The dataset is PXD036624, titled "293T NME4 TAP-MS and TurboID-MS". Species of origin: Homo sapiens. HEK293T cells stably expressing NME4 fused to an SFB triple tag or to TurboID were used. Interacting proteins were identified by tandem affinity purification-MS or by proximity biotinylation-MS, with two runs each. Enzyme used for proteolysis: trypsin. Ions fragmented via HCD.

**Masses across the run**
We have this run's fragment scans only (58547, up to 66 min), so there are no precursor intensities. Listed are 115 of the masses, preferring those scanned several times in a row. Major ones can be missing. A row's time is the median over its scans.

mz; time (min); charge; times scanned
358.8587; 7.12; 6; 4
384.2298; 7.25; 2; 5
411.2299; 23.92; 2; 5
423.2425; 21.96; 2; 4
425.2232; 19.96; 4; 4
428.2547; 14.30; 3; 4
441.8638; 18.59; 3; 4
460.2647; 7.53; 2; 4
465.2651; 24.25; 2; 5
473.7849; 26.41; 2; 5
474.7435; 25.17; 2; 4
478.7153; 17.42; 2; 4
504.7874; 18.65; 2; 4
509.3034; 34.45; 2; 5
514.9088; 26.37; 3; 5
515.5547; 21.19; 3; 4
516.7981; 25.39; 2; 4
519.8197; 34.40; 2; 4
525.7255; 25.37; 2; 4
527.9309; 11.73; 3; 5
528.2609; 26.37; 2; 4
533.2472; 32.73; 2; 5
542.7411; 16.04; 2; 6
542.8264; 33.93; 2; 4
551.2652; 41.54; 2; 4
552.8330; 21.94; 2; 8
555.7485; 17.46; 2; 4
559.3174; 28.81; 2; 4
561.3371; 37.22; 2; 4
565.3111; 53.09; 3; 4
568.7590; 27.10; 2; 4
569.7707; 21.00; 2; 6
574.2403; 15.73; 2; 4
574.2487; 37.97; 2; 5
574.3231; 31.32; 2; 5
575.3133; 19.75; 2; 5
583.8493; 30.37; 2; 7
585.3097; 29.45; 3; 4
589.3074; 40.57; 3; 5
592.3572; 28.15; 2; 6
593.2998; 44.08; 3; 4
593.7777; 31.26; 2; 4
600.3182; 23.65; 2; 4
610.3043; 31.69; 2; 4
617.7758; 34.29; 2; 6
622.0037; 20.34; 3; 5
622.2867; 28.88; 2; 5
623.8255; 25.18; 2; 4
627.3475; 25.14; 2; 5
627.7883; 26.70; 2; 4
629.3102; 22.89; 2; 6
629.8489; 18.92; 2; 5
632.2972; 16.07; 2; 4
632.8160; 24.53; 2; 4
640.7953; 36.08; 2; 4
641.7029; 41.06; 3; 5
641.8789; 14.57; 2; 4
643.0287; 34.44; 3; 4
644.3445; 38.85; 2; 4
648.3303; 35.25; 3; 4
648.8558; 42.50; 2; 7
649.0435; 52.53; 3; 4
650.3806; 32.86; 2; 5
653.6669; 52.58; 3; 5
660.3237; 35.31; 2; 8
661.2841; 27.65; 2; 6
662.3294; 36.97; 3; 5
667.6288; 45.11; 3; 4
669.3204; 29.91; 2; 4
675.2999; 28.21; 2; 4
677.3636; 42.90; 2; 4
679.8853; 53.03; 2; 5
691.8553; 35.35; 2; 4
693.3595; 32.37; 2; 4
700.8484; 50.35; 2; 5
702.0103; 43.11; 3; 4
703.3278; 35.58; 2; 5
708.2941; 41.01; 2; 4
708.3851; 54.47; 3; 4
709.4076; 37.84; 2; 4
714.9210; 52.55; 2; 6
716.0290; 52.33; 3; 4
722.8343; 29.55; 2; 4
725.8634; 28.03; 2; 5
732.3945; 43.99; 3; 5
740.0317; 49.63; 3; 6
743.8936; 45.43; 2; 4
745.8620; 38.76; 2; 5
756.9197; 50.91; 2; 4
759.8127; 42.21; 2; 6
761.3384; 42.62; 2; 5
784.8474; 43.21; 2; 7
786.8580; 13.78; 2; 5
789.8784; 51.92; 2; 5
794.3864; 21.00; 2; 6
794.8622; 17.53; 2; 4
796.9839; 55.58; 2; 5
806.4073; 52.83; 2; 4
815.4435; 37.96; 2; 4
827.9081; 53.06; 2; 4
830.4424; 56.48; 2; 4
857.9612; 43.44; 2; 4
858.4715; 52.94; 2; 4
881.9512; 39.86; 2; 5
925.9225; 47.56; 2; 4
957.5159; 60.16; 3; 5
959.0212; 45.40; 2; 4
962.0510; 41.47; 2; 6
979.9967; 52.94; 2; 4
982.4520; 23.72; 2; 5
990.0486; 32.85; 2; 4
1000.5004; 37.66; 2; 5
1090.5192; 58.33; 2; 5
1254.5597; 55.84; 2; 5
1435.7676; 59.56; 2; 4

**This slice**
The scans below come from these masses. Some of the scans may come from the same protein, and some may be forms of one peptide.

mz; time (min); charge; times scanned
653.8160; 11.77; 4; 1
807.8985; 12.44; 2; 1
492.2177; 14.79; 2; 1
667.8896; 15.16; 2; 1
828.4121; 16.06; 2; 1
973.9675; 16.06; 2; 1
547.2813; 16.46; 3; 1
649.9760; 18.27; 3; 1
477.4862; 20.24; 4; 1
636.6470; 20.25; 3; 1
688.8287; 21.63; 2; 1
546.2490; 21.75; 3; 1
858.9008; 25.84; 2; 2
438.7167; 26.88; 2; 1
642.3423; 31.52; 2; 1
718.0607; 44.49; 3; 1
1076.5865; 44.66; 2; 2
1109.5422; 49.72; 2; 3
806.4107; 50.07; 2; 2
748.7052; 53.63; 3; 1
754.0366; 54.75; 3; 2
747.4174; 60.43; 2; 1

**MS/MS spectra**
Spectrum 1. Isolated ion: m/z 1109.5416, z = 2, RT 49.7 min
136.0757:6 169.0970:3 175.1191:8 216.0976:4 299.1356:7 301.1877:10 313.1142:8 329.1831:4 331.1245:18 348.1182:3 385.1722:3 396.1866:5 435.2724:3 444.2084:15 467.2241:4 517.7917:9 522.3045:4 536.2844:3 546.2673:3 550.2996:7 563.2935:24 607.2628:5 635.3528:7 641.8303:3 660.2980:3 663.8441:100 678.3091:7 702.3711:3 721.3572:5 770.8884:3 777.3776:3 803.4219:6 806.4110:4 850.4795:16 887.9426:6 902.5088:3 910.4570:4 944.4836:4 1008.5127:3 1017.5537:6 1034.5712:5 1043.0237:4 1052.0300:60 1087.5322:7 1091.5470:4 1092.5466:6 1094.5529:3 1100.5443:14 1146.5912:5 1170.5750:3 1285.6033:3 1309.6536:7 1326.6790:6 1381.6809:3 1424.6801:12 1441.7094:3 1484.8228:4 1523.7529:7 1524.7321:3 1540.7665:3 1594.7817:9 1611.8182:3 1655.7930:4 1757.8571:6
Peak labels: [(136.0757, "imm. Y"), (175.1191, "y1"), (216.0976, "SQ internal"), (313.1142, "b3-H2O"), (329.1831, "SQL internal"), (331.1245, "b3"), (444.2084, "b4"), (517.7917, "y9²⁺"), (546.2673, "y5-NH3"), (563.2935, "y5"), (660.2980, "b6-H2O"), (663.8441, "y11²⁺"), (678.3091, "b6"), (702.3711, "y6-NH3"), (721.3572, "y12²⁺"), (770.8884, "y13²⁺"), (777.3776, "b7"), (803.4219, "y7-NH3"), (806.4110, "y14²⁺"), (887.9426, "y15²⁺"), (944.4836, "y16²⁺"), (1008.5127, "y17²⁺"), (1017.5537, "y9-NH3"), (1034.5712, "y9"), (1043.0237, "y18-H2O²⁺"), (1052.0300, "y18²⁺"), (1100.5443, "prec-H2O²⁺"), (1146.5912, "y10-NH3"), (1309.6536, "y11-NH3"), (1326.6790, "y11"), (1424.6801, "y12-NH3"), (1441.7094, "y12"), (1523.7529, "y13-NH3"), (1540.7665, "y13"), (1594.7817, "y14-NH3"), (1611.8182, "y14"), (1655.7930, "b14"), (1757.8571, "y15-NH3")]
Plausible peptides:
- DSQLYAVDYETLTRPFSGR: 0.99
Protein: Small ribosomal subunit protein mS34 (MRPS34, P82930)

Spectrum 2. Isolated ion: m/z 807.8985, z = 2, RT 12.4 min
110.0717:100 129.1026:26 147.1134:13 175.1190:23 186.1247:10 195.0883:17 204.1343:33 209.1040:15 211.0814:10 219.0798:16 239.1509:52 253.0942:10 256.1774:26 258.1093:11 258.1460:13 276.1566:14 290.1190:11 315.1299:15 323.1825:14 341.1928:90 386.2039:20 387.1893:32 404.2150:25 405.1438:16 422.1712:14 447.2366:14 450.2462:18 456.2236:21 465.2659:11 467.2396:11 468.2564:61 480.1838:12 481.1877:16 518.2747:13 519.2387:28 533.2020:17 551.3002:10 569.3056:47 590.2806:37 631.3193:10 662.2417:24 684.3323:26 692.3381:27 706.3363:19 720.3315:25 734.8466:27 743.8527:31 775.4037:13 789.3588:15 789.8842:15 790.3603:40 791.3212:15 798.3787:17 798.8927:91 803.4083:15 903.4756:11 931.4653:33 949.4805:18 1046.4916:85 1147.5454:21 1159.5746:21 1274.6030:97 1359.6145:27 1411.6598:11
Peak labels: [(110.0717, "imm. H"), (129.1026, "y1-H2O"), (147.1134, "y1"), (186.1247, "y2-H2O"), (195.0883, "HG internal"), (204.1343, "y2"), (239.1509, "b2-NH3"), (253.0942, "DH internal"), (256.1774, "b2"), (315.1299, "AQN[Deamidated] internal"), (323.1825, "y3-H2O"), (341.1928, "y3"), (450.2462, "b4-H2O"), (456.2236, "y4"), (468.2564, "b4"), (551.3002, "y5-H2O"), (569.3056, "y5"), (631.3193, "b5"), (684.3323, "y6"), (706.3363, "b12²⁺"), (734.8466, "b13²⁺"), (798.8927, "prec-H2O²⁺"), (803.4083, "b7"), (903.4756, "a8"), (931.4653, "b8"), (1046.4916, "b9"), (1147.5454, "y10"), (1159.5746, "b10"), (1274.6030, "b11"), (1359.6145, "y12"), (1411.6598, "b12")]
Plausible peptides:
- VRPDYTAQN[Deamidated]LDHGK: 0.99
Protein: Small ribosomal subunit protein mS34 (MRPS34, P82930)

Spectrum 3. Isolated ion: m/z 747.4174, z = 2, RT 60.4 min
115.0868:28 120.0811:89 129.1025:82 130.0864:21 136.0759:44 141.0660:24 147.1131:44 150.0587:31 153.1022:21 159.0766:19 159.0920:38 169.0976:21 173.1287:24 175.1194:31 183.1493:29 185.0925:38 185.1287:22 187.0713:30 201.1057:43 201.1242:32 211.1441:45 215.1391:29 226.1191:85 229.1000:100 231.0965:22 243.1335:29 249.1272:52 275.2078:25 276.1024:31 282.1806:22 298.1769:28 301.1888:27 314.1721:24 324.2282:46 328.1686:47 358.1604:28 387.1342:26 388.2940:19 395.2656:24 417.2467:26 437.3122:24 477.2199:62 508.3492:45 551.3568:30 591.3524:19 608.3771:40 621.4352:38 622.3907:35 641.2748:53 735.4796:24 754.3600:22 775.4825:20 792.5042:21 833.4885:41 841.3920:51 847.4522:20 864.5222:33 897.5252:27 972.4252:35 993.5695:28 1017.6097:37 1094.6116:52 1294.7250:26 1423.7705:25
Peak labels: [(150.0587, "y1"), (185.1287, "b2"), (249.1272, "y2"), (282.1806, "b3"), (395.2656, "b4"), (477.2199, "y4"), (508.3492, "b5"), (621.4352, "b6"), (792.5042, "b8"), (1017.6097, "b10")]
Plausible peptides:
- LAPLLLGNPQPMVM: 0.99
Protein: Anaphase-promoting complex subunit 1 (ANAPC1, Q9H1A4)
Likely also present: ADLEM[Oxidation]QIESLTEELAYLKK (3+, m/z 747.38): y1 147.1131, b2 187.0713, y2 275.2078, y3 388.2940, y4 551.3568, y5 622.3907, y6 735.4796, y7 864.5222, y8 993.5695, y9 1094.6116, y11 1294.7250, y12 1423.7705

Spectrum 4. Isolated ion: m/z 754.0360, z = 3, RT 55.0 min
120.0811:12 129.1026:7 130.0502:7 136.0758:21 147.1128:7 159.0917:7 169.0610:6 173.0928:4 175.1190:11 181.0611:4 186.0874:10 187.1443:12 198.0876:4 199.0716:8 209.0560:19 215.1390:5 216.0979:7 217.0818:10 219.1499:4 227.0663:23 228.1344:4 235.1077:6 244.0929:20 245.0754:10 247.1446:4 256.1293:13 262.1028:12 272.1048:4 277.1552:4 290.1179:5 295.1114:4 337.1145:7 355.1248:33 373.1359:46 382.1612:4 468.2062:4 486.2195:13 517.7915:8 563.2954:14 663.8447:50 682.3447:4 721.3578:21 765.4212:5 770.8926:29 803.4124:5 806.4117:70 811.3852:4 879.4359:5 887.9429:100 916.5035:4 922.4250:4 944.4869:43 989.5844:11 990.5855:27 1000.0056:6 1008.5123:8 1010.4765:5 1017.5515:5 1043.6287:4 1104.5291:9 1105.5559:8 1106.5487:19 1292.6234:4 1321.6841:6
Against scan 1, the neutral mass is about 42.02 Da heavier. Recurring here: scan 1's y9²⁺, y11²⁺, y12²⁺, y13²⁺, y14²⁺, y15²⁺, y16²⁺ and y17²⁺. Moved by the same mass: that scan's b3 to 373.1359, b4 to 486.2195.
Peak labels: [(120.0811, "imm. F"), (130.0502, "a1"), (136.0758, "imm. Y"), (175.1190, "y1"), (187.1443, "TL-CO internal"), (198.0876, "SQ-H2O internal"), (215.1390, "TL internal"), (216.0979, "SQ internal"), (217.0818, "a2"), (227.0663, "b2-H2O"), (235.1077, "YA internal"), (245.0754, "b2"), (277.1552, "LY internal"), (355.1248, "b3-H2O"), (373.1359, "b3"), (468.2062, "b4-H2O"), (486.2195, "b4"), (517.7915, "y9²⁺"), (563.2954, "y5"), (663.8447, "y11²⁺"), (721.3578, "y12²⁺"), (770.8926, "y13²⁺"), (803.4124, "y7-NH3"), (806.4117, "y14²⁺"), (879.4359, "y15-NH3²⁺"), (887.9429, "y15²⁺"), (916.5035, "y8-NH3"), (944.4869, "y16²⁺"), (1000.0056, "y17-NH3²⁺"), (1008.5123, "y17²⁺"), (1017.5515, "y9-NH3")]
Plausible peptides:
- [Acetyl]-DSQLYAVDYETLTRPFSGR: 0.85
Protein: Small ribosomal subunit protein mS34 (MRPS34, P82930)

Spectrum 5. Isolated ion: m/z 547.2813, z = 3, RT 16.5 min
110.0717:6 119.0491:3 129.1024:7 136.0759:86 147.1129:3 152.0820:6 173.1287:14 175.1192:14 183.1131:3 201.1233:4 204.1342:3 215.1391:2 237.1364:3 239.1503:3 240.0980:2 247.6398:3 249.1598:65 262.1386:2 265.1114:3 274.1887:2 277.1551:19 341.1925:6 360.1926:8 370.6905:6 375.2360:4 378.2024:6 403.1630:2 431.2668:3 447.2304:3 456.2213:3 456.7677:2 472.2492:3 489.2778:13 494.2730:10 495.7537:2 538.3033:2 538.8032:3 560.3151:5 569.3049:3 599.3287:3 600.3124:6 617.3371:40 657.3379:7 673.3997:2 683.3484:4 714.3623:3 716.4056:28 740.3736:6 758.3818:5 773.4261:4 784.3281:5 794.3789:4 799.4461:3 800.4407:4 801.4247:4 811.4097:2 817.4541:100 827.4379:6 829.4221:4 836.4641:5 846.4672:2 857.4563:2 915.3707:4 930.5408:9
Peak labels: [(110.0717, "imm. H"), (129.1024, "y1-H2O"), (136.0759, "imm. Y"), (147.1129, "y1"), (204.1342, "y2"), (247.6398, "b4²⁺"), (341.1925, "y3"), (370.6905, "b6-H2O²⁺"), (456.2213, "y4"), (494.2730, "b4"), (569.3049, "y5"), (657.3379, "b5"), (683.3484, "y6"), (740.3736, "b6-H2O"), (758.3818, "b6"), (794.3789, "y7-NH3"), (801.4247, "a7"), (811.4097, "y7"), (829.4221, "b7")]
Plausible peptides:
- [Delta:H(2)C(2)]-VRPDYTAQNLDHGK: 0.35
Protein: Small ribosomal subunit protein mS34 (MRPS34, P82930), if the peptide is right

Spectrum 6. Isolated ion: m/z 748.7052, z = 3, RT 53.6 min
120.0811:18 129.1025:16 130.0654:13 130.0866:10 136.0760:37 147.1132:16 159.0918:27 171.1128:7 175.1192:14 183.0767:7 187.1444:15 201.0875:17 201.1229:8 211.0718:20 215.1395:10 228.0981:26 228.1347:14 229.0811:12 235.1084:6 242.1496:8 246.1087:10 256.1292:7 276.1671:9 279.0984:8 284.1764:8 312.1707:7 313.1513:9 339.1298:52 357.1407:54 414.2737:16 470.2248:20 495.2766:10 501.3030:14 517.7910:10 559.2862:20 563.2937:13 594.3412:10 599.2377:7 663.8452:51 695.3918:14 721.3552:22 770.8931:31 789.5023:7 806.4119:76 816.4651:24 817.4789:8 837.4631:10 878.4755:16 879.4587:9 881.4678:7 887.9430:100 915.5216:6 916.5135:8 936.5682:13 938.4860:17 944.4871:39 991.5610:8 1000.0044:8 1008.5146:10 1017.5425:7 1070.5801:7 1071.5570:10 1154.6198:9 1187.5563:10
Against scan 1, the neutral mass is about 26.03 Da heavier. The peaks in common include scan 1's y9²⁺, y11²⁺, y12²⁺, y13²⁺, y14²⁺, y15²⁺, y16²⁺ and y17²⁺. Moved by the same mass: scan 1's b3 to 357.1407, b4 to 470.2248.
Peak labels: [(120.0811, "imm. F"), (136.0760, "imm. Y"), (171.1128, "AV internal"), (175.1192, "y1"), (187.1444, "TL-CO internal"), (201.0875, "a2"), (211.0718, "b2-H2O"), (215.1395, "TL internal"), (229.0811, "b2"), (235.1084, "YA internal"), (242.1496, "QL internal"), (279.0984, "DY internal"), (339.1298, "b3-H2O"), (357.1407, "b3"), (470.2248, "b4"), (517.7910, "y9²⁺"), (563.2937, "y5"), (663.8452, "y11²⁺"), (721.3552, "y12²⁺"), (770.8931, "y13²⁺"), (806.4119, "y14²⁺"), (887.9430, "y15²⁺"), (915.5216, "y8-H2O"), (944.4871, "y16²⁺"), (1000.0044, "y17-NH3²⁺"), (1008.5146, "y17²⁺"), (1017.5425, "y9-NH3")]
Plausible peptides:
- [Delta:H(2)C(2)]-DSQLYAVDYETLTRPFSGR: 0.85
Protein: Small ribosomal subunit protein mS34 (MRPS34, P82930)

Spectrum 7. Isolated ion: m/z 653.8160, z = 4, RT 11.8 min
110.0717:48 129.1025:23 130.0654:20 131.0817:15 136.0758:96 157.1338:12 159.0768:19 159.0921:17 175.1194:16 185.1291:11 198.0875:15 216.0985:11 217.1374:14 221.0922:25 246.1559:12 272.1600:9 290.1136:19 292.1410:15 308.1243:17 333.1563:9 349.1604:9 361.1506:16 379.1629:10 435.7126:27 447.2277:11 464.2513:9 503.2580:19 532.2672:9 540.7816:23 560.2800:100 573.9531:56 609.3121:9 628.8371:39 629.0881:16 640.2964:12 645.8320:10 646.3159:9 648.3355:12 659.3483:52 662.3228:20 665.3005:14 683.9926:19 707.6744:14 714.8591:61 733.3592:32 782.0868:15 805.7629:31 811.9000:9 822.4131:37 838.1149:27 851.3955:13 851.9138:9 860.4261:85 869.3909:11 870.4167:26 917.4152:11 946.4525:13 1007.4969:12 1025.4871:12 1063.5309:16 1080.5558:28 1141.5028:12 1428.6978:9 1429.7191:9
Peak labels: [(110.0717, "imm. H"), (131.0817, "SA-CO internal"), (136.0758, "imm. Y"), (157.1338, "AL-CO internal"), (159.0768, "SA internal"), (175.1194, "y1"), (185.1291, "AL internal"), (198.0875, "SQ-H2O internal"), (216.0985, "SQ internal"), (221.0922, "b2"), (246.1559, "y2"), (272.1600, "SAL internal"), (290.1136, "b3-H2O"), (292.1410, "PGH internal"), (308.1243, "b3"), (349.1604, "HPN internal"), (361.1506, "b4-H2O"), (379.1629, "b4"), (435.7126, "y8²⁺"), (447.2277, "y4"), (532.2672, "y10-NH3²⁺"), (540.7816, "y10²⁺"), (573.9531, "y16³⁺"), (609.3121, "y11²⁺"), (640.2964, "PGHPNH internal"), (662.3228, "y6"), (683.9926, "y20³⁺"), (707.6744, "y21³⁺"), (714.8591, "y13²⁺"), (733.3592, "y7"), (811.9000, "y15²⁺"), (851.9138, "y16-NH3²⁺"), (860.4261, "y16²⁺"), (870.4167, "y8"), (946.4525, "y18²⁺"), (1025.4871, "y20²⁺"), (1063.5309, "y10-NH3"), (1080.5558, "y10")]
Plausible peptides:
- YGSALASAGDPGHPNHPLHASQNSAR: 0.99
Protein: E3 ubiquitin-protein ligase UBR5 (UBR5, O95071)

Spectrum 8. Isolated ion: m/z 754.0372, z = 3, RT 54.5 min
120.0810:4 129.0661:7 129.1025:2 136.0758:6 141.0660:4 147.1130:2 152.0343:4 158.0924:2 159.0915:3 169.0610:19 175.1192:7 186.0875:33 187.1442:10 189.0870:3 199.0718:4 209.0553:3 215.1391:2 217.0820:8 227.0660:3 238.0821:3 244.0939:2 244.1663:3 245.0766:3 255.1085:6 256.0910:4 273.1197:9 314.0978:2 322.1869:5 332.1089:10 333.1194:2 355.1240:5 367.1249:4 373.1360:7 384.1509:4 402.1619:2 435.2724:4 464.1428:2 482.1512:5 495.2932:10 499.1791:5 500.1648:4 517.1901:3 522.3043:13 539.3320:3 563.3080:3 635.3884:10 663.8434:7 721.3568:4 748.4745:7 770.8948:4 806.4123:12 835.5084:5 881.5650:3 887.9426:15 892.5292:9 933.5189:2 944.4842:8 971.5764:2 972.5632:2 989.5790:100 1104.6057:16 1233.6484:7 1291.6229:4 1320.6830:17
Same precursor as scan 4. The peaks in common include scan 4's b3, y1, y11²⁺, y12²⁺, y13²⁺, y14²⁺, y15²⁺ and y16²⁺.
Peak labels: [(120.0810, "imm. F"), (136.0758, "imm. Y"), (158.0924, "y1-NH3"), (175.1192, "y1"), (217.0820, "a2"), (227.0660, "b2-H2O"), (245.0766, "b2"), (355.1240, "b3-H2O"), (373.1360, "b3"), (663.8434, "y11²⁺"), (721.3568, "y12²⁺"), (770.8948, "y13²⁺"), (806.4123, "y14²⁺"), (887.9426, "y15²⁺"), (933.5189, "y8"), (944.4842, "y16²⁺")]
Plausible peptides:
- [Acetyl]-DSQLYAVDYETLTRPFSGR: 0.80
Protein: Small ribosomal subunit protein mS34 (MRPS34, P82930), if the peptide is right

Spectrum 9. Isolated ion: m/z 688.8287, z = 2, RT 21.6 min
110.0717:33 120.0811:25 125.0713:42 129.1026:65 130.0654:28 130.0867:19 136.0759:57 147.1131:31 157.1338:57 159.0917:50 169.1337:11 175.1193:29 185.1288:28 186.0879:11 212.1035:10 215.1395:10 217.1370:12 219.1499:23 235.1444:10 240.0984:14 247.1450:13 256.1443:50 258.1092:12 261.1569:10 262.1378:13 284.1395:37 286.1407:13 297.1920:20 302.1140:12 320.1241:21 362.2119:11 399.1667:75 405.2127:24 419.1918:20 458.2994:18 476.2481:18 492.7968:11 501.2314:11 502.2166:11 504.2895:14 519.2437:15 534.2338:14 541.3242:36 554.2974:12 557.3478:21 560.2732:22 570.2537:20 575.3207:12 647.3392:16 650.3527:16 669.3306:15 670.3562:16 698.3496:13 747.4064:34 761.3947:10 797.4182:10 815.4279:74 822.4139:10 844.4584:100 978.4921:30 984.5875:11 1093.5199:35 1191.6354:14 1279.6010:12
Peak labels: [(129.1026, "y1-H2O"), (130.0867, "y1-NH3"), (136.0759, "imm. Y"), (147.1131, "y1"), (159.0917, "imm. W"), (256.1443, "a2"), (262.1378, "y2"), (284.1395, "b2"), (297.1920, "PAK internal"), (399.1667, "b3"), (501.2314, "y4-H2O"), (502.2166, "y4-NH3"), (519.2437, "y4"), (554.2974, "PAKQE internal"), (647.3392, "y5"), (797.4182, "y7-H2O"), (815.4279, "y7"), (978.4921, "y8"), (1093.5199, "y9"), (1279.6010, "y10")]
Plausible peptides:
- PWDYPAKQEDK: 0.99
Protein: Small ribosomal subunit protein mS34 (MRPS34, P82930)

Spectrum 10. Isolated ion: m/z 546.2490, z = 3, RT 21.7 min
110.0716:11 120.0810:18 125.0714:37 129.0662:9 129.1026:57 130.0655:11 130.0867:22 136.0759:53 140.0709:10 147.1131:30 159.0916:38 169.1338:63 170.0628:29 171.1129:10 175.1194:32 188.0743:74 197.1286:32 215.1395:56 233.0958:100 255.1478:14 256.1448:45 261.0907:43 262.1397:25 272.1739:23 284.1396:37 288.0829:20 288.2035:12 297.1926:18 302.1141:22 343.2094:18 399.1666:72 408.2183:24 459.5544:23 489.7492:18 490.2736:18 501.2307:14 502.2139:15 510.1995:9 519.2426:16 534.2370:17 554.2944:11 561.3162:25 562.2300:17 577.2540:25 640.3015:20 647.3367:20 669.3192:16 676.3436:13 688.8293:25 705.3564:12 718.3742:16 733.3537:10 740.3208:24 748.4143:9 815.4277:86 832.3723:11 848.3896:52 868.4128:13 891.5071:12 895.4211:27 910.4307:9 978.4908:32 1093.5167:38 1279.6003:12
Against scan 9, this peptide measures about 260.08 Da heavier. The peaks in common include that scan's y1, y2, y4, y5, y7, y8, y9 and y10.
Peak labels: [(129.1026, "y1-H2O"), (130.0867, "y1-NH3"), (136.0759, "imm. Y"), (147.1131, "y1"), (159.0916, "imm. W"), (233.0958, "a2"), (261.0907, "b2"), (262.1397, "y2"), (297.1926, "PAK internal"), (399.1666, "PWD internal"), (408.2183, "y7²⁺"), (459.5544, "y11³⁺"), (489.7492, "y8²⁺"), (501.2307, "y4-H2O"), (502.2139, "y4-NH3"), (519.2426, "y4"), (554.2944, "PAKQE internal"), (562.2300, "PWDY internal"), (640.3015, "y10²⁺"), (647.3367, "y5"), (669.3192, "PAKQED internal"), (688.8293, "y11²⁺"), (718.3742, "y6"), (815.4277, "y7"), (978.4908, "y8"), (1093.5167, "y9"), (1279.6003, "y10")]
Plausible peptides:
- MEPWDYPAKQEDK: 0.99
Protein: Small ribosomal subunit protein mS34 (MRPS34, P82930)

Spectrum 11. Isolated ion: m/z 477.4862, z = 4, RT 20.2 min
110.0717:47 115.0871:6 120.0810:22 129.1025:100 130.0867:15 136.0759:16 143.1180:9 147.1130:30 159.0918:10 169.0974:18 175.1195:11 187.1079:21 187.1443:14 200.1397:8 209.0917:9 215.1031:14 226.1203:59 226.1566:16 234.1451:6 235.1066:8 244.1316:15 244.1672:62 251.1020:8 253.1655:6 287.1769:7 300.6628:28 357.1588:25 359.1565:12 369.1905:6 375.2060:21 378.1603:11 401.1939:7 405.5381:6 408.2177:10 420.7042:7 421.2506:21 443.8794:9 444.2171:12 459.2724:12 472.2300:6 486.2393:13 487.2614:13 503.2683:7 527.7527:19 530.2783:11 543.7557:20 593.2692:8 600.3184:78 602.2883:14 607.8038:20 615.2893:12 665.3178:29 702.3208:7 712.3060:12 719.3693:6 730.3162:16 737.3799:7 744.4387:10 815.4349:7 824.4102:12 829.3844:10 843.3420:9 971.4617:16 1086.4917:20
Peak labels: [(129.1025, "y1-H2O"), (130.0867, "y1-NH3"), (136.0759, "imm. Y"), (147.1130, "y1"), (159.0918, "imm. W"), (244.1316, "y2-H2O"), (253.1655, "b2-NH3"), (408.2177, "y7²⁺"), (530.2783, "b4"), (815.4349, "y7")]
Plausible peptides:
- IRMEPWDYPAKQEDK with an M+1 precursor: 0.60
Protein: Small ribosomal subunit protein mS34 (MRPS34, P82930), if the peptide is right

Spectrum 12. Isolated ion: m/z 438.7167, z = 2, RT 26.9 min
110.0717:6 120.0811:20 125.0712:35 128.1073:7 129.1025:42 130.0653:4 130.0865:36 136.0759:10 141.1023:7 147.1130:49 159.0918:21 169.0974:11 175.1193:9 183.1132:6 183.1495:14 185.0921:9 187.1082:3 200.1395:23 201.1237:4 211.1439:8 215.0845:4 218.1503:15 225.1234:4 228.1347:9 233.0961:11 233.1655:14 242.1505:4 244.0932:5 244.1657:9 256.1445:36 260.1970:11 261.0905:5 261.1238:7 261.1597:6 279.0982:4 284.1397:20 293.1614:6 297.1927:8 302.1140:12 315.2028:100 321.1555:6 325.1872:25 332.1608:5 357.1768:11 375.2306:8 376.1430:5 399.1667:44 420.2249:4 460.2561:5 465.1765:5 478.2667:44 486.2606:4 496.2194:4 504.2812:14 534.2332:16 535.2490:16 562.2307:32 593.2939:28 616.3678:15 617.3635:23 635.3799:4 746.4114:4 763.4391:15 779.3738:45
Against scan 9, the neutral mass is about 500.22 Da lighter. The peaks in common include that scan's b2, b3 and y1. Shifted by that mass: scan 9's y7 to 315.2028 (y3 here), y8 to 478.2667 (y4 here), y9 to 593.2939 (y5 here), y10 to 779.3738 (y6 here).
Peak labels: [(129.1025, "y1-H2O"), (130.0865, "y1-NH3"), (136.0759, "imm. Y"), (141.1023, "PA-CO internal"), (147.1130, "y1"), (159.0918, "imm. W"), (169.0974, "PA internal"), (200.1395, "y2-H2O"), (201.1237, "y2-NH3"), (218.1503, "y2"), (256.1445, "a2"), (261.1238, "YP internal"), (279.0982, "DY internal"), (284.1397, "b2"), (297.1927, "y3-H2O"), (302.1140, "WD internal"), (315.2028, "y3"), (332.1608, "YPA internal"), (399.1667, "b3"), (460.2561, "y4-H2O"), (465.1765, "WDY internal"), (478.2667, "y4"), (534.2332, "a4"), (562.2307, "b4"), (593.2939, "y5"), (779.3738, "y6")]
Plausible peptides:
- PWDYPAK: 0.99
Protein: Small ribosomal subunit protein mS34 (MRPS34, P82930)

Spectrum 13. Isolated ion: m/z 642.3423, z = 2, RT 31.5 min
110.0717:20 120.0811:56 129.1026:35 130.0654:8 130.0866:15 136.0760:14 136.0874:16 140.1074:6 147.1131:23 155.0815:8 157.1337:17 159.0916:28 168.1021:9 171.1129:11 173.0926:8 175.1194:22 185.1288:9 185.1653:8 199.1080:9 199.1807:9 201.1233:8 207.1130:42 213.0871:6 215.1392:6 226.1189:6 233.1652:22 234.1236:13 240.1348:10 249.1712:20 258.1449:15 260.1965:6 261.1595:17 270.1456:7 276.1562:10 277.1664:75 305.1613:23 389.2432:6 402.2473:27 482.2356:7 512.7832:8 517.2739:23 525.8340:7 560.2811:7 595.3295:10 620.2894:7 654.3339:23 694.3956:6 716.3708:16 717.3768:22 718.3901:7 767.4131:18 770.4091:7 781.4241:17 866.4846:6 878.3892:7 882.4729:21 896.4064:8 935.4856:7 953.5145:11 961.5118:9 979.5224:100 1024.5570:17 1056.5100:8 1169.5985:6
Peak labels: -
Plausible peptides: none found

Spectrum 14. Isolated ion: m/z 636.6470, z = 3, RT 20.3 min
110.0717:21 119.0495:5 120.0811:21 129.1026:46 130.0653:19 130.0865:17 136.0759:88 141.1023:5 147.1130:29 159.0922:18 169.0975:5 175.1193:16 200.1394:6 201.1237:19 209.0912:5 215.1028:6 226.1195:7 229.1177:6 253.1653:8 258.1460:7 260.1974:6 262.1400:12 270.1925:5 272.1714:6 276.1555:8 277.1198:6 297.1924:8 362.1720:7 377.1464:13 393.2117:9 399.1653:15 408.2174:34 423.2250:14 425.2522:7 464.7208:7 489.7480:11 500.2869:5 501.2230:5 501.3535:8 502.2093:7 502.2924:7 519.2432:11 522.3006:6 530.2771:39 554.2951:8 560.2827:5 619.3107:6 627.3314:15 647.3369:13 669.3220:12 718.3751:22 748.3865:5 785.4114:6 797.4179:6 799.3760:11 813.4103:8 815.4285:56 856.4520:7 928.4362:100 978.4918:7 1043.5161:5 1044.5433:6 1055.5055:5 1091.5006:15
Peak labels: [(129.1026, "y1-H2O"), (130.0865, "y1-NH3"), (136.0759, "imm. Y"), (141.1023, "PA-CO internal"), (147.1130, "y1"), (159.0922, "imm. W"), (169.0975, "PA internal"), (200.1394, "AK internal"), (201.1237, "b3²⁺"), (253.1653, "b2-NH3"), (262.1400, "y2"), (270.1925, "b2"), (297.1924, "PAK internal"), (399.1653, "PWD internal"), (408.2174, "y7²⁺"), (425.2522, "PAKQ internal"), (464.7208, "b7²⁺"), (489.7480, "y8²⁺"), (519.2432, "y4"), (530.2771, "b4"), (554.2951, "PAKQE internal"), (627.3314, "b5"), (647.3369, "y5"), (669.3220, "PAKQED internal"), (718.3751, "y6"), (785.4114, "a6"), (797.4179, "y7-H2O"), (813.4103, "b6"), (815.4285, "y7"), (928.4362, "b7"), (978.4918, "y8"), (1091.5006, "b8")]
Plausible peptides:
- IRMEPWDYPAKQEDK with an M+2 precursor: 0.99
Protein: Small ribosomal subunit protein mS34 (MRPS34, P82930)

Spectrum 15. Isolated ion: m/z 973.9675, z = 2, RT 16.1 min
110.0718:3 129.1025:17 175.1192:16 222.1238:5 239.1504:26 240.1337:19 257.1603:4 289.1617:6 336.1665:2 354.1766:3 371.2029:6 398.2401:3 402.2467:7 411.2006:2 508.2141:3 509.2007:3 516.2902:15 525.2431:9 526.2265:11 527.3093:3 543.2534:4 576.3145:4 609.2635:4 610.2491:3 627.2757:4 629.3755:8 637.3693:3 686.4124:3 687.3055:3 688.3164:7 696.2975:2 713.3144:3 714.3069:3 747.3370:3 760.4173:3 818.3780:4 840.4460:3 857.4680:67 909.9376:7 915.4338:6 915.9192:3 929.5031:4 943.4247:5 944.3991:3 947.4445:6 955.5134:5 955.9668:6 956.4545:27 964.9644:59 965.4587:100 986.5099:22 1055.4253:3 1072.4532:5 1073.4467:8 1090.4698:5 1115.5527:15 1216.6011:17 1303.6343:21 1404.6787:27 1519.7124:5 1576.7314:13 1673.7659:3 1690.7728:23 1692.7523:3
Peak labels: [(175.1192, "y1"), (239.1504, "b2-H2O"), (240.1337, "b2-NH3"), (257.1603, "b2"), (354.1766, "b3-NH3"), (371.2029, "b3"), (402.2467, "y3"), (411.2006, "b4-NH3"), (516.2902, "y4"), (525.2431, "b5-H2O"), (526.2265, "b5-NH3"), (543.2534, "b5"), (627.2757, "b6-NH3"), (629.3755, "y5"), (714.3069, "b7-NH3"), (760.4173, "y6"), (840.4460, "y7-NH3"), (857.4680, "y7"), (909.9376, "y16²⁺"), (944.3991, "b9-NH3"), (964.9644, "prec-H2O²⁺"), (965.4587, "prec-NH3²⁺"), (986.5099, "y8"), (1072.4532, "b10-H2O"), (1073.4467, "b10-NH3"), (1090.4698, "b10"), (1115.5527, "y9"), (1216.6011, "y10"), (1303.6343, "y11"), (1404.6787, "y12"), (1519.7124, "y13"), (1576.7314, "y14"), (1690.7728, "y15")]
Plausible peptides:
- QKNGDTSTEEPMLNVQR: 0.99
Protein: Small ribosomal subunit protein mS34 (MRPS34, P82930)

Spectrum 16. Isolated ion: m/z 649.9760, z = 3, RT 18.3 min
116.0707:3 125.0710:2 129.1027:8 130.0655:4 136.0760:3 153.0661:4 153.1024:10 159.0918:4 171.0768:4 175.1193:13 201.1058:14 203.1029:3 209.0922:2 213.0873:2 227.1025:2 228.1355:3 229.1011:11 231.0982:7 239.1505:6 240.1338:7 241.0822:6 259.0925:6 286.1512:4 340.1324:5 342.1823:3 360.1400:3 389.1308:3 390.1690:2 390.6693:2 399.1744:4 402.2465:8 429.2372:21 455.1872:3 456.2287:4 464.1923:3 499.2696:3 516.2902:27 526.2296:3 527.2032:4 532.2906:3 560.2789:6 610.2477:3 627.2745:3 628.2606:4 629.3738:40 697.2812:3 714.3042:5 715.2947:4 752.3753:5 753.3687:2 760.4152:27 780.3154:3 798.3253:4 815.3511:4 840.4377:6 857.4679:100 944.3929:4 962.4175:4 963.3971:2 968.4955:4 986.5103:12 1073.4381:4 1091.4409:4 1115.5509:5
Against scan 15, this peptide measures about 0.99 Da heavier. The peaks in common include that scan's y1, y3, y4, y5, y6, y7, y8 and y9. Moved by the same mass: that scan's b10 to 1091.4409.
Peak labels: [(175.1193, "y1"), (201.1058, "PM-CO internal"), (203.1029, "TE-CO internal"), (209.0922, "EP-H2O internal"), (213.0873, "TE-H2O internal"), (227.1025, "EP internal"), (228.1355, "LN internal"), (229.1011, "PM internal"), (231.0982, "TE internal"), (239.1505, "b2-H2O"), (240.1338, "b2-NH3"), (241.0822, "EE-H2O internal"), (259.0925, "EE internal"), (286.1512, "y2-NH3"), (342.1823, "PML internal"), (360.1400, "TEE internal"), (389.1308, "N[Deamidated]GDT internal"), (402.2465, "y3"), (429.2372, "y7²⁺"), (456.2287, "PMLN internal"), (516.2902, "y4"), (526.2296, "b5-H2O"), (627.2745, "b6-H2O"), (628.2606, "b6-NH3"), (629.3738, "y5"), (714.3042, "b7-H2O"), (715.2947, "b7-NH3"), (760.4152, "y6"), (815.3511, "b8-H2O"), (840.4377, "y7-NH3"), (857.4679, "y7"), (944.3929, "b9-H2O"), (968.4955, "y8-H2O"), (986.5103, "y8"), (1073.4381, "b10-H2O"), (1091.4409, "b10"), (1115.5509, "y9")]
Plausible peptides:
- QKN[Deamidated]GDTSTEEPMLNVQR: 0.99
Protein: Small ribosomal subunit protein mS34 (MRPS34, P82930)

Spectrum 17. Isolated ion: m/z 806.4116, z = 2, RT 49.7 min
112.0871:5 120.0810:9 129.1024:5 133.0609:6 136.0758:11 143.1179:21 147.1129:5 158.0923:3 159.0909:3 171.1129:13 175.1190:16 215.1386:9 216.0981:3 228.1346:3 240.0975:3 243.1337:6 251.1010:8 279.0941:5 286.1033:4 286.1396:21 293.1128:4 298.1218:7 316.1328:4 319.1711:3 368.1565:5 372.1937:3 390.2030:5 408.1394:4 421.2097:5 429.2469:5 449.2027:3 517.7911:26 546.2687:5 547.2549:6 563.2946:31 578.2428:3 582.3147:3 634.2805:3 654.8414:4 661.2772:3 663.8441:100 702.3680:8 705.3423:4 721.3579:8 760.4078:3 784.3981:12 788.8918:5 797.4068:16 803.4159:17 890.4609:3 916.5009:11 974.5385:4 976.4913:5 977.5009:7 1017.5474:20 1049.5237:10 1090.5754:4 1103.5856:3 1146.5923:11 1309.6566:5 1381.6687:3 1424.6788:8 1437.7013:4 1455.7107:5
Compared with scan 1, the neutral mass is about 606.26 Da lighter. Shared peaks include that scan's y1, y5, y9²⁺, y11²⁺ and y12²⁺. Moved by the same mass: that scan's b7 to 171.1129 (b2 here), b14 to 1049.5237 (b9 here).
Peak labels: [(112.0871, "imm. R-NH3"), (120.0810, "imm. F"), (136.0758, "imm. Y"), (143.1179, "a2"), (158.0923, "y1-NH3"), (171.1129, "b2"), (175.1190, "y1"), (215.1386, "TL internal"), (286.1396, "b3"), (293.1128, "YE internal"), (319.1711, "y3"), (408.1394, "DYE internal"), (421.2097, "a4"), (449.2027, "b4"), (517.7911, "y9²⁺"), (546.2687, "y5-NH3"), (563.2946, "y5"), (578.2428, "b5"), (582.3147, "y10²⁺"), (654.8414, "y11-H2O²⁺"), (661.2772, "b6-H2O"), (663.8441, "y11²⁺"), (702.3680, "y6-NH3"), (721.3579, "y12²⁺"), (797.4068, "prec-H2O²⁺"), (803.4159, "y7-NH3"), (916.5009, "y8-NH3"), (1017.5474, "y9-NH3"), (1049.5237, "b9"), (1309.6566, "y11-NH3"), (1424.6788, "y12-NH3"), (1437.7013, "b13")]
Plausible peptides:
- AVDYETLTRPFSGR: 0.99
Protein: Small ribosomal subunit protein mS34 (MRPS34, P82930)

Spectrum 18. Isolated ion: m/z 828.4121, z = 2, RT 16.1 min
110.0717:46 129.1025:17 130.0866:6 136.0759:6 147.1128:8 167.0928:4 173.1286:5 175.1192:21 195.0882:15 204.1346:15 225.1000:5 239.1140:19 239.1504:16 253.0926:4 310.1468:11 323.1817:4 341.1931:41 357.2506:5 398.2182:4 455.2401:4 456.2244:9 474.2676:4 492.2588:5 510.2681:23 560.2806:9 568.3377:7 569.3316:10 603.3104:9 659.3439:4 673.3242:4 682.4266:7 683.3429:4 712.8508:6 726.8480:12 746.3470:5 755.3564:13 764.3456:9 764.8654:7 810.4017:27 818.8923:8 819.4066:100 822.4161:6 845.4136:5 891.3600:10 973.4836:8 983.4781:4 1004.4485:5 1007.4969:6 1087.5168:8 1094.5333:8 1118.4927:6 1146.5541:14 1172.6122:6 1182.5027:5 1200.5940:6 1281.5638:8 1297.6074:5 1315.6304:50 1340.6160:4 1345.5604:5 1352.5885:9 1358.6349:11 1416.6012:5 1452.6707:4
Compared with scan 2, the neutral mass is about 41.03 Da heavier. The peaks in common include that scan's y1, y2, y3 and y4. Moved by the same mass, divided by the ion's charge: scan 2's b9 to 1087.5168, b10 to 1200.5940, b11 to 1315.6304, b12 to 1452.6707, b12²⁺ to 726.8480.
Peak labels: [(110.0717, "imm. H"), (129.1025, "y1-H2O"), (130.0866, "y1-NH3"), (136.0759, "imm. Y"), (147.1128, "y1"), (167.0928, "HG-CO internal"), (195.0882, "HG internal"), (204.1346, "y2"), (225.1000, "DH-CO internal"), (253.0926, "DH internal"), (323.1817, "y3-H2O"), (341.1931, "y3"), (456.2244, "y4"), (492.2588, "b4-H2O"), (510.2681, "b4"), (673.3242, "b5"), (683.3429, "y6"), (726.8480, "b12²⁺"), (746.3470, "b13-H2O²⁺"), (755.3564, "b13²⁺"), (819.4066, "prec-H2O²⁺"), (845.4136, "b7"), (973.4836, "b8"), (983.4781, "y9"), (1087.5168, "b9"), (1146.5541, "y10"), (1172.6122, "a10"), (1200.5940, "b10"), (1297.6074, "b11-H2O"), (1315.6304, "b11"), (1340.6160, "y12-H2O"), (1358.6349, "y12"), (1452.6707, "b12")]
Plausible peptides:
- [Acetyl]-VRPDYTAQNLDHGK: 0.70
Protein: Small ribosomal subunit protein mS34 (MRPS34, P82930), if the peptide is right

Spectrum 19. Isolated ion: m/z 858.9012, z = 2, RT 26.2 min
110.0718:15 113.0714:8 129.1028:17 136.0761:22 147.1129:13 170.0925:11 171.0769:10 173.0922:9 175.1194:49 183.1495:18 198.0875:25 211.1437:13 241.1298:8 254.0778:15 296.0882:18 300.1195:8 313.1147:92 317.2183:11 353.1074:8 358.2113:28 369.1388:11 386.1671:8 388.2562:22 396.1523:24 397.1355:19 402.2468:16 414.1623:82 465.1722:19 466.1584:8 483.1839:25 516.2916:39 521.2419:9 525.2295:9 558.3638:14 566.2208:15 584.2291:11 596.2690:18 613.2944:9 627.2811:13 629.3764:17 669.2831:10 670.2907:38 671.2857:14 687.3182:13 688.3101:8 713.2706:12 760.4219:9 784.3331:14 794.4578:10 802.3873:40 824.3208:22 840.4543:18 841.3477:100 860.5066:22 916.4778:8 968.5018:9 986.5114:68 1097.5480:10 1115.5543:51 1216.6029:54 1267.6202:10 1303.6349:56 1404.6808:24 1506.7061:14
Compared with scan 15, this peptide measures about 230.13 Da lighter. Recurring here: scan 15's y4, y5, y6, y8, y9, y10, y11 and y12. Shifted by that mass: that scan's b5 to 313.1147 (b3 here).
Peak labels: [(113.0714, "a1"), (170.0925, "a2"), (175.1194, "y1"), (198.0875, "b2"), (296.0882, "b3-NH3"), (313.1147, "b3"), (386.1671, "a4"), (396.1523, "b4-H2O"), (397.1355, "b4-NH3"), (402.2468, "y3"), (414.1623, "b4"), (483.1839, "b5-H2O"), (516.2916, "y4"), (584.2291, "b6-H2O"), (629.3764, "y5"), (713.2706, "b7-H2O"), (760.4219, "y6"), (968.5018, "y8-H2O"), (986.5114, "y8"), (1097.5480, "y9-H2O"), (1115.5543, "y9"), (1216.6029, "y10"), (1303.6349, "y11"), (1404.6808, "y12")]
Plausible peptides:
- [Delta:H(2)C(2)]-NGDTSTEEPMLNVQR: 0.85
Protein: Small ribosomal subunit protein mS34 (MRPS34, P82930)

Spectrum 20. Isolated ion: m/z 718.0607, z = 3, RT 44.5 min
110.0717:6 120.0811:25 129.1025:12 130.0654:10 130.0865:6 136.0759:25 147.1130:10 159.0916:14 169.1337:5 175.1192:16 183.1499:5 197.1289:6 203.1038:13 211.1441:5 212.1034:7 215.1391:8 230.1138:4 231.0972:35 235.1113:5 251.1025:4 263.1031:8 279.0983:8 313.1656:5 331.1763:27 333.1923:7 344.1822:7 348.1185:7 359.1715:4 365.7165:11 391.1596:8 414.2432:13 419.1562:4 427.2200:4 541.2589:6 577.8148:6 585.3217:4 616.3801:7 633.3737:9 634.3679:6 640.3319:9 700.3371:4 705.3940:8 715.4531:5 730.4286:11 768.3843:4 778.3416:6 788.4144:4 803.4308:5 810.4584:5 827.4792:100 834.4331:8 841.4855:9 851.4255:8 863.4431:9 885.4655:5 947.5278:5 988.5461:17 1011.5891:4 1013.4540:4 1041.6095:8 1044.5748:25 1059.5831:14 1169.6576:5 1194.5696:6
Peak labels: [(136.0759, "imm. Y"), (175.1192, "y1"), (203.1038, "a2"), (231.0972, "b2"), (344.1822, "b3"), (365.7165, "y6²⁺"), (414.2432, "y7²⁺"), (427.2200, "PVTE internal"), (541.2589, "PVTEN internal"), (633.3737, "y5"), (640.3319, "PVTENV internal"), (730.4286, "y6"), (810.4584, "y7-NH3"), (827.4792, "y7"), (1041.6095, "y9")]
Plausible peptides:
- TELPVTENVQTIPPPYVVR: 0.90
Protein: BRISC and BRCA1-A complex member 1 (BABAM1, Q9NWV8)
Likely also present: FDQPLEASTWLK (2+, m/z 717.87): y1 147.1130, b2 263.1031, b3 391.1596, y6 705.3940, y7 834.4331, y8 947.5278, y9 1044.5748

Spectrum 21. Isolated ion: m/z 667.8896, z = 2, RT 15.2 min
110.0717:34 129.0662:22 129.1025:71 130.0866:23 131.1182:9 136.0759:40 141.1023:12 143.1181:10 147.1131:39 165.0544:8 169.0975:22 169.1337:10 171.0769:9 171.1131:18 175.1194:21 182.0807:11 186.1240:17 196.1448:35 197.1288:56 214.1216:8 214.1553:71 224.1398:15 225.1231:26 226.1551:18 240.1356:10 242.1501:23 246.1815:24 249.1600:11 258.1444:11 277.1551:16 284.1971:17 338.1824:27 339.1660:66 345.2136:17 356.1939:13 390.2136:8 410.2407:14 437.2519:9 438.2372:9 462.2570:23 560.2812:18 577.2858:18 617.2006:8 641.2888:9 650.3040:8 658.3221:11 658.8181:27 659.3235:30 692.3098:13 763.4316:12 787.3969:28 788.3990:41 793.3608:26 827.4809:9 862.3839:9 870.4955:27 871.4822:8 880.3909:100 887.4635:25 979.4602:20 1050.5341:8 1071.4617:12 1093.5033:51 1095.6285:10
Peak labels: [(129.1025, "y1-H2O"), (130.0866, "y1-NH3"), (141.1023, "a2"), (147.1131, "y1"), (169.0975, "b2"), (240.1356, "b3"), (258.1444, "y2-H2O"), (870.4955, "y8")]
Plausible peptides:
- APAPKPELIAAEK: 0.90
Protein: CD2-associated protein (CD2AP, Q9Y5K6)
Likely also present: QINVSTDDSEVK (2+, m/z 667.83): b2 242.1501, y2 246.1815, b3 356.1939, y4 462.2570, y5 577.2858, y6 692.3098, y7 793.3608, y8 880.3909, y9 979.4602, y10 1093.5033

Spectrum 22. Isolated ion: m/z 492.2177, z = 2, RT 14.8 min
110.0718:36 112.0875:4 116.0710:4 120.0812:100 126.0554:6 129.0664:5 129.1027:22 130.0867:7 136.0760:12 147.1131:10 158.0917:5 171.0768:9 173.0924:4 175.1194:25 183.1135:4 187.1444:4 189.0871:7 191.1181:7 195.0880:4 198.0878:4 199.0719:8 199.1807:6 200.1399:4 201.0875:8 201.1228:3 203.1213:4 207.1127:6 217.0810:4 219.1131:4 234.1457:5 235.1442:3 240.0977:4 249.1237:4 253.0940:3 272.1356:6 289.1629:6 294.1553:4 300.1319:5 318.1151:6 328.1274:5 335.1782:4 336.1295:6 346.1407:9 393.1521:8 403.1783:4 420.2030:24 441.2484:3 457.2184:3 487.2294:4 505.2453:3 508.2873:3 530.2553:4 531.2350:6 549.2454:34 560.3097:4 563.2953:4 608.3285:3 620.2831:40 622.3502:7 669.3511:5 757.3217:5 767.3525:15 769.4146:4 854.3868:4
Peak labels: [(112.0875, "imm. R-NH3"), (120.0812, "imm. F"), (158.0917, "y1-NH3"), (173.0924, "AE-CO internal"), (175.1194, "y1"), (189.0871, "a2"), (191.1181, "FA-CO internal"), (199.0719, "b2-H2O"), (201.0875, "AE internal"), (217.0810, "b2"), (219.1131, "FA internal"), (272.1356, "y2-NH3"), (289.1629, "y2"), (346.1407, "b3-H2O"), (403.1783, "y3-NH3"), (420.2030, "y3"), (531.2350, "y4-H2O"), (549.2454, "y4"), (620.2831, "y5"), (767.3525, "y6"), (854.3868, "y7")]
Plausible peptides:
- ESFAEMNR: 0.99
Protein: Cytochrome c oxidase subunit 4 isoform 1, mitochondrial (COX4I1, P13073)

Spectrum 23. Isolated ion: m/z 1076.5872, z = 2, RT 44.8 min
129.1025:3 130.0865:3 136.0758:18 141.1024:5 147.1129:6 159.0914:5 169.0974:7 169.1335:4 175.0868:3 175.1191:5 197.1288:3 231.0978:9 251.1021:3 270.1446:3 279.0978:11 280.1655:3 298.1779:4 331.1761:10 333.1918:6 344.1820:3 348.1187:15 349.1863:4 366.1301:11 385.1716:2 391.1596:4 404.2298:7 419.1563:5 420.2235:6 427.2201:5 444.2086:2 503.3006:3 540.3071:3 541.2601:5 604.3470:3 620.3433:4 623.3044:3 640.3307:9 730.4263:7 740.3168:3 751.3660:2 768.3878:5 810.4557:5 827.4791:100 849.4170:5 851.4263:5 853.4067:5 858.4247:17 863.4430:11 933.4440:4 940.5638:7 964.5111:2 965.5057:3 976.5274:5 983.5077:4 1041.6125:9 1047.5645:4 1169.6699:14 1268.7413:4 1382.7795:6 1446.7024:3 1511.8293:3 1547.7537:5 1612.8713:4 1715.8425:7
The same neutral mass as scan 20, at another charge and at about the same time. The peaks in common include that scan's b2, b3, y1, y6, y7 and y9.
Peak labels: [(136.0758, "imm. Y"), (169.1335, "PV-CO internal"), (175.1191, "y1"), (197.1288, "PV internal"), (231.0978, "b2"), (280.1655, "PVT-H2O internal"), (298.1779, "PVT internal"), (344.1820, "b3"), (427.2201, "PVTE internal"), (444.2086, "VTEN internal"), (540.3071, "b5"), (541.2601, "PVTEN internal"), (640.3307, "PVTENV internal"), (730.4263, "y6"), (810.4557, "y7-NH3"), (827.4791, "y7"), (940.5638, "y8"), (983.5077, "b9"), (1041.6125, "y9"), (1169.6699, "y10"), (1268.7413, "y11"), (1382.7795, "y12"), (1511.8293, "y13"), (1612.8713, "y14")]
Plausible peptides:
- TELPVTENVQTIPPPYVVR: 0.99
Protein: BRISC and BRCA1-A complex member 1 (BABAM1, Q9NWV8)

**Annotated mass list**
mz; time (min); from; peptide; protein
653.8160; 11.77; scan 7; YGSALASAGDPGHPNHPLHASQNSAR; UBR5
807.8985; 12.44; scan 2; VRPDYTAQN[Deamidated]LDHGK; MRPS34
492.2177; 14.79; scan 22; ESFAEMNR; COX4I1
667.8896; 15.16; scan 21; APAPKPELIAAEK; CD2AP
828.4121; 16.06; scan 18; [Acetyl]-VRPDYTAQNLDHGK (uncertain); MRPS34, if the peptide is right
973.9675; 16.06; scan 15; QKNGDTSTEEPMLNVQR; MRPS34
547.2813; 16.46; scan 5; [Delta:H(2)C(2)]-VRPDYTAQNLDHGK (only a guess); MRPS34, if the peptide is right
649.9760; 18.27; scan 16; QKN[Deamidated]GDTSTEEPMLNVQR; MRPS34
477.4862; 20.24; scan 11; IRMEPWDYPAKQEDK with an M+1 precursor (uncertain); MRPS34, if the peptide is right
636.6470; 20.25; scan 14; IRMEPWDYPAKQEDK with an M+2 precursor; MRPS34
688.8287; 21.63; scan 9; PWDYPAKQEDK; MRPS34
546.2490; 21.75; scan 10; MEPWDYPAKQEDK; MRPS34
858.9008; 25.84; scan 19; [Delta:H(2)C(2)]-NGDTSTEEPMLNVQR; MRPS34
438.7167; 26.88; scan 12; PWDYPAK; MRPS34
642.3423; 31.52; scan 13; unlabelled; -
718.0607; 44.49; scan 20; TELPVTENVQTIPPPYVVR; BABAM1
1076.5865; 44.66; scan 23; TELPVTENVQTIPPPYVVR; BABAM1
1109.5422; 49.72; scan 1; DSQLYAVDYETLTRPFSGR; MRPS34
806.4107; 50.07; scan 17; AVDYETLTRPFSGR; MRPS34
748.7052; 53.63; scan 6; [Delta:H(2)C(2)]-DSQLYAVDYETLTRPFSGR; MRPS34
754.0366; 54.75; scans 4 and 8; [Acetyl]-DSQLYAVDYETLTRPFSGR; MRPS34
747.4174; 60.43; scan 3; LAPLLLGNPQPMVM; ANAPC1

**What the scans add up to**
- Scans 1, 2, 4, 6, 9, 10, 12, 14, 15, 16, 17 and 19: 9 peptides of Small ribosomal subunit protein mS34 (MRPS34, P82930). These scans cover residues 30-48, 100-113 and 179-210 of its 218 residues. Scans 5, 8, 11 and 18 may belong here too.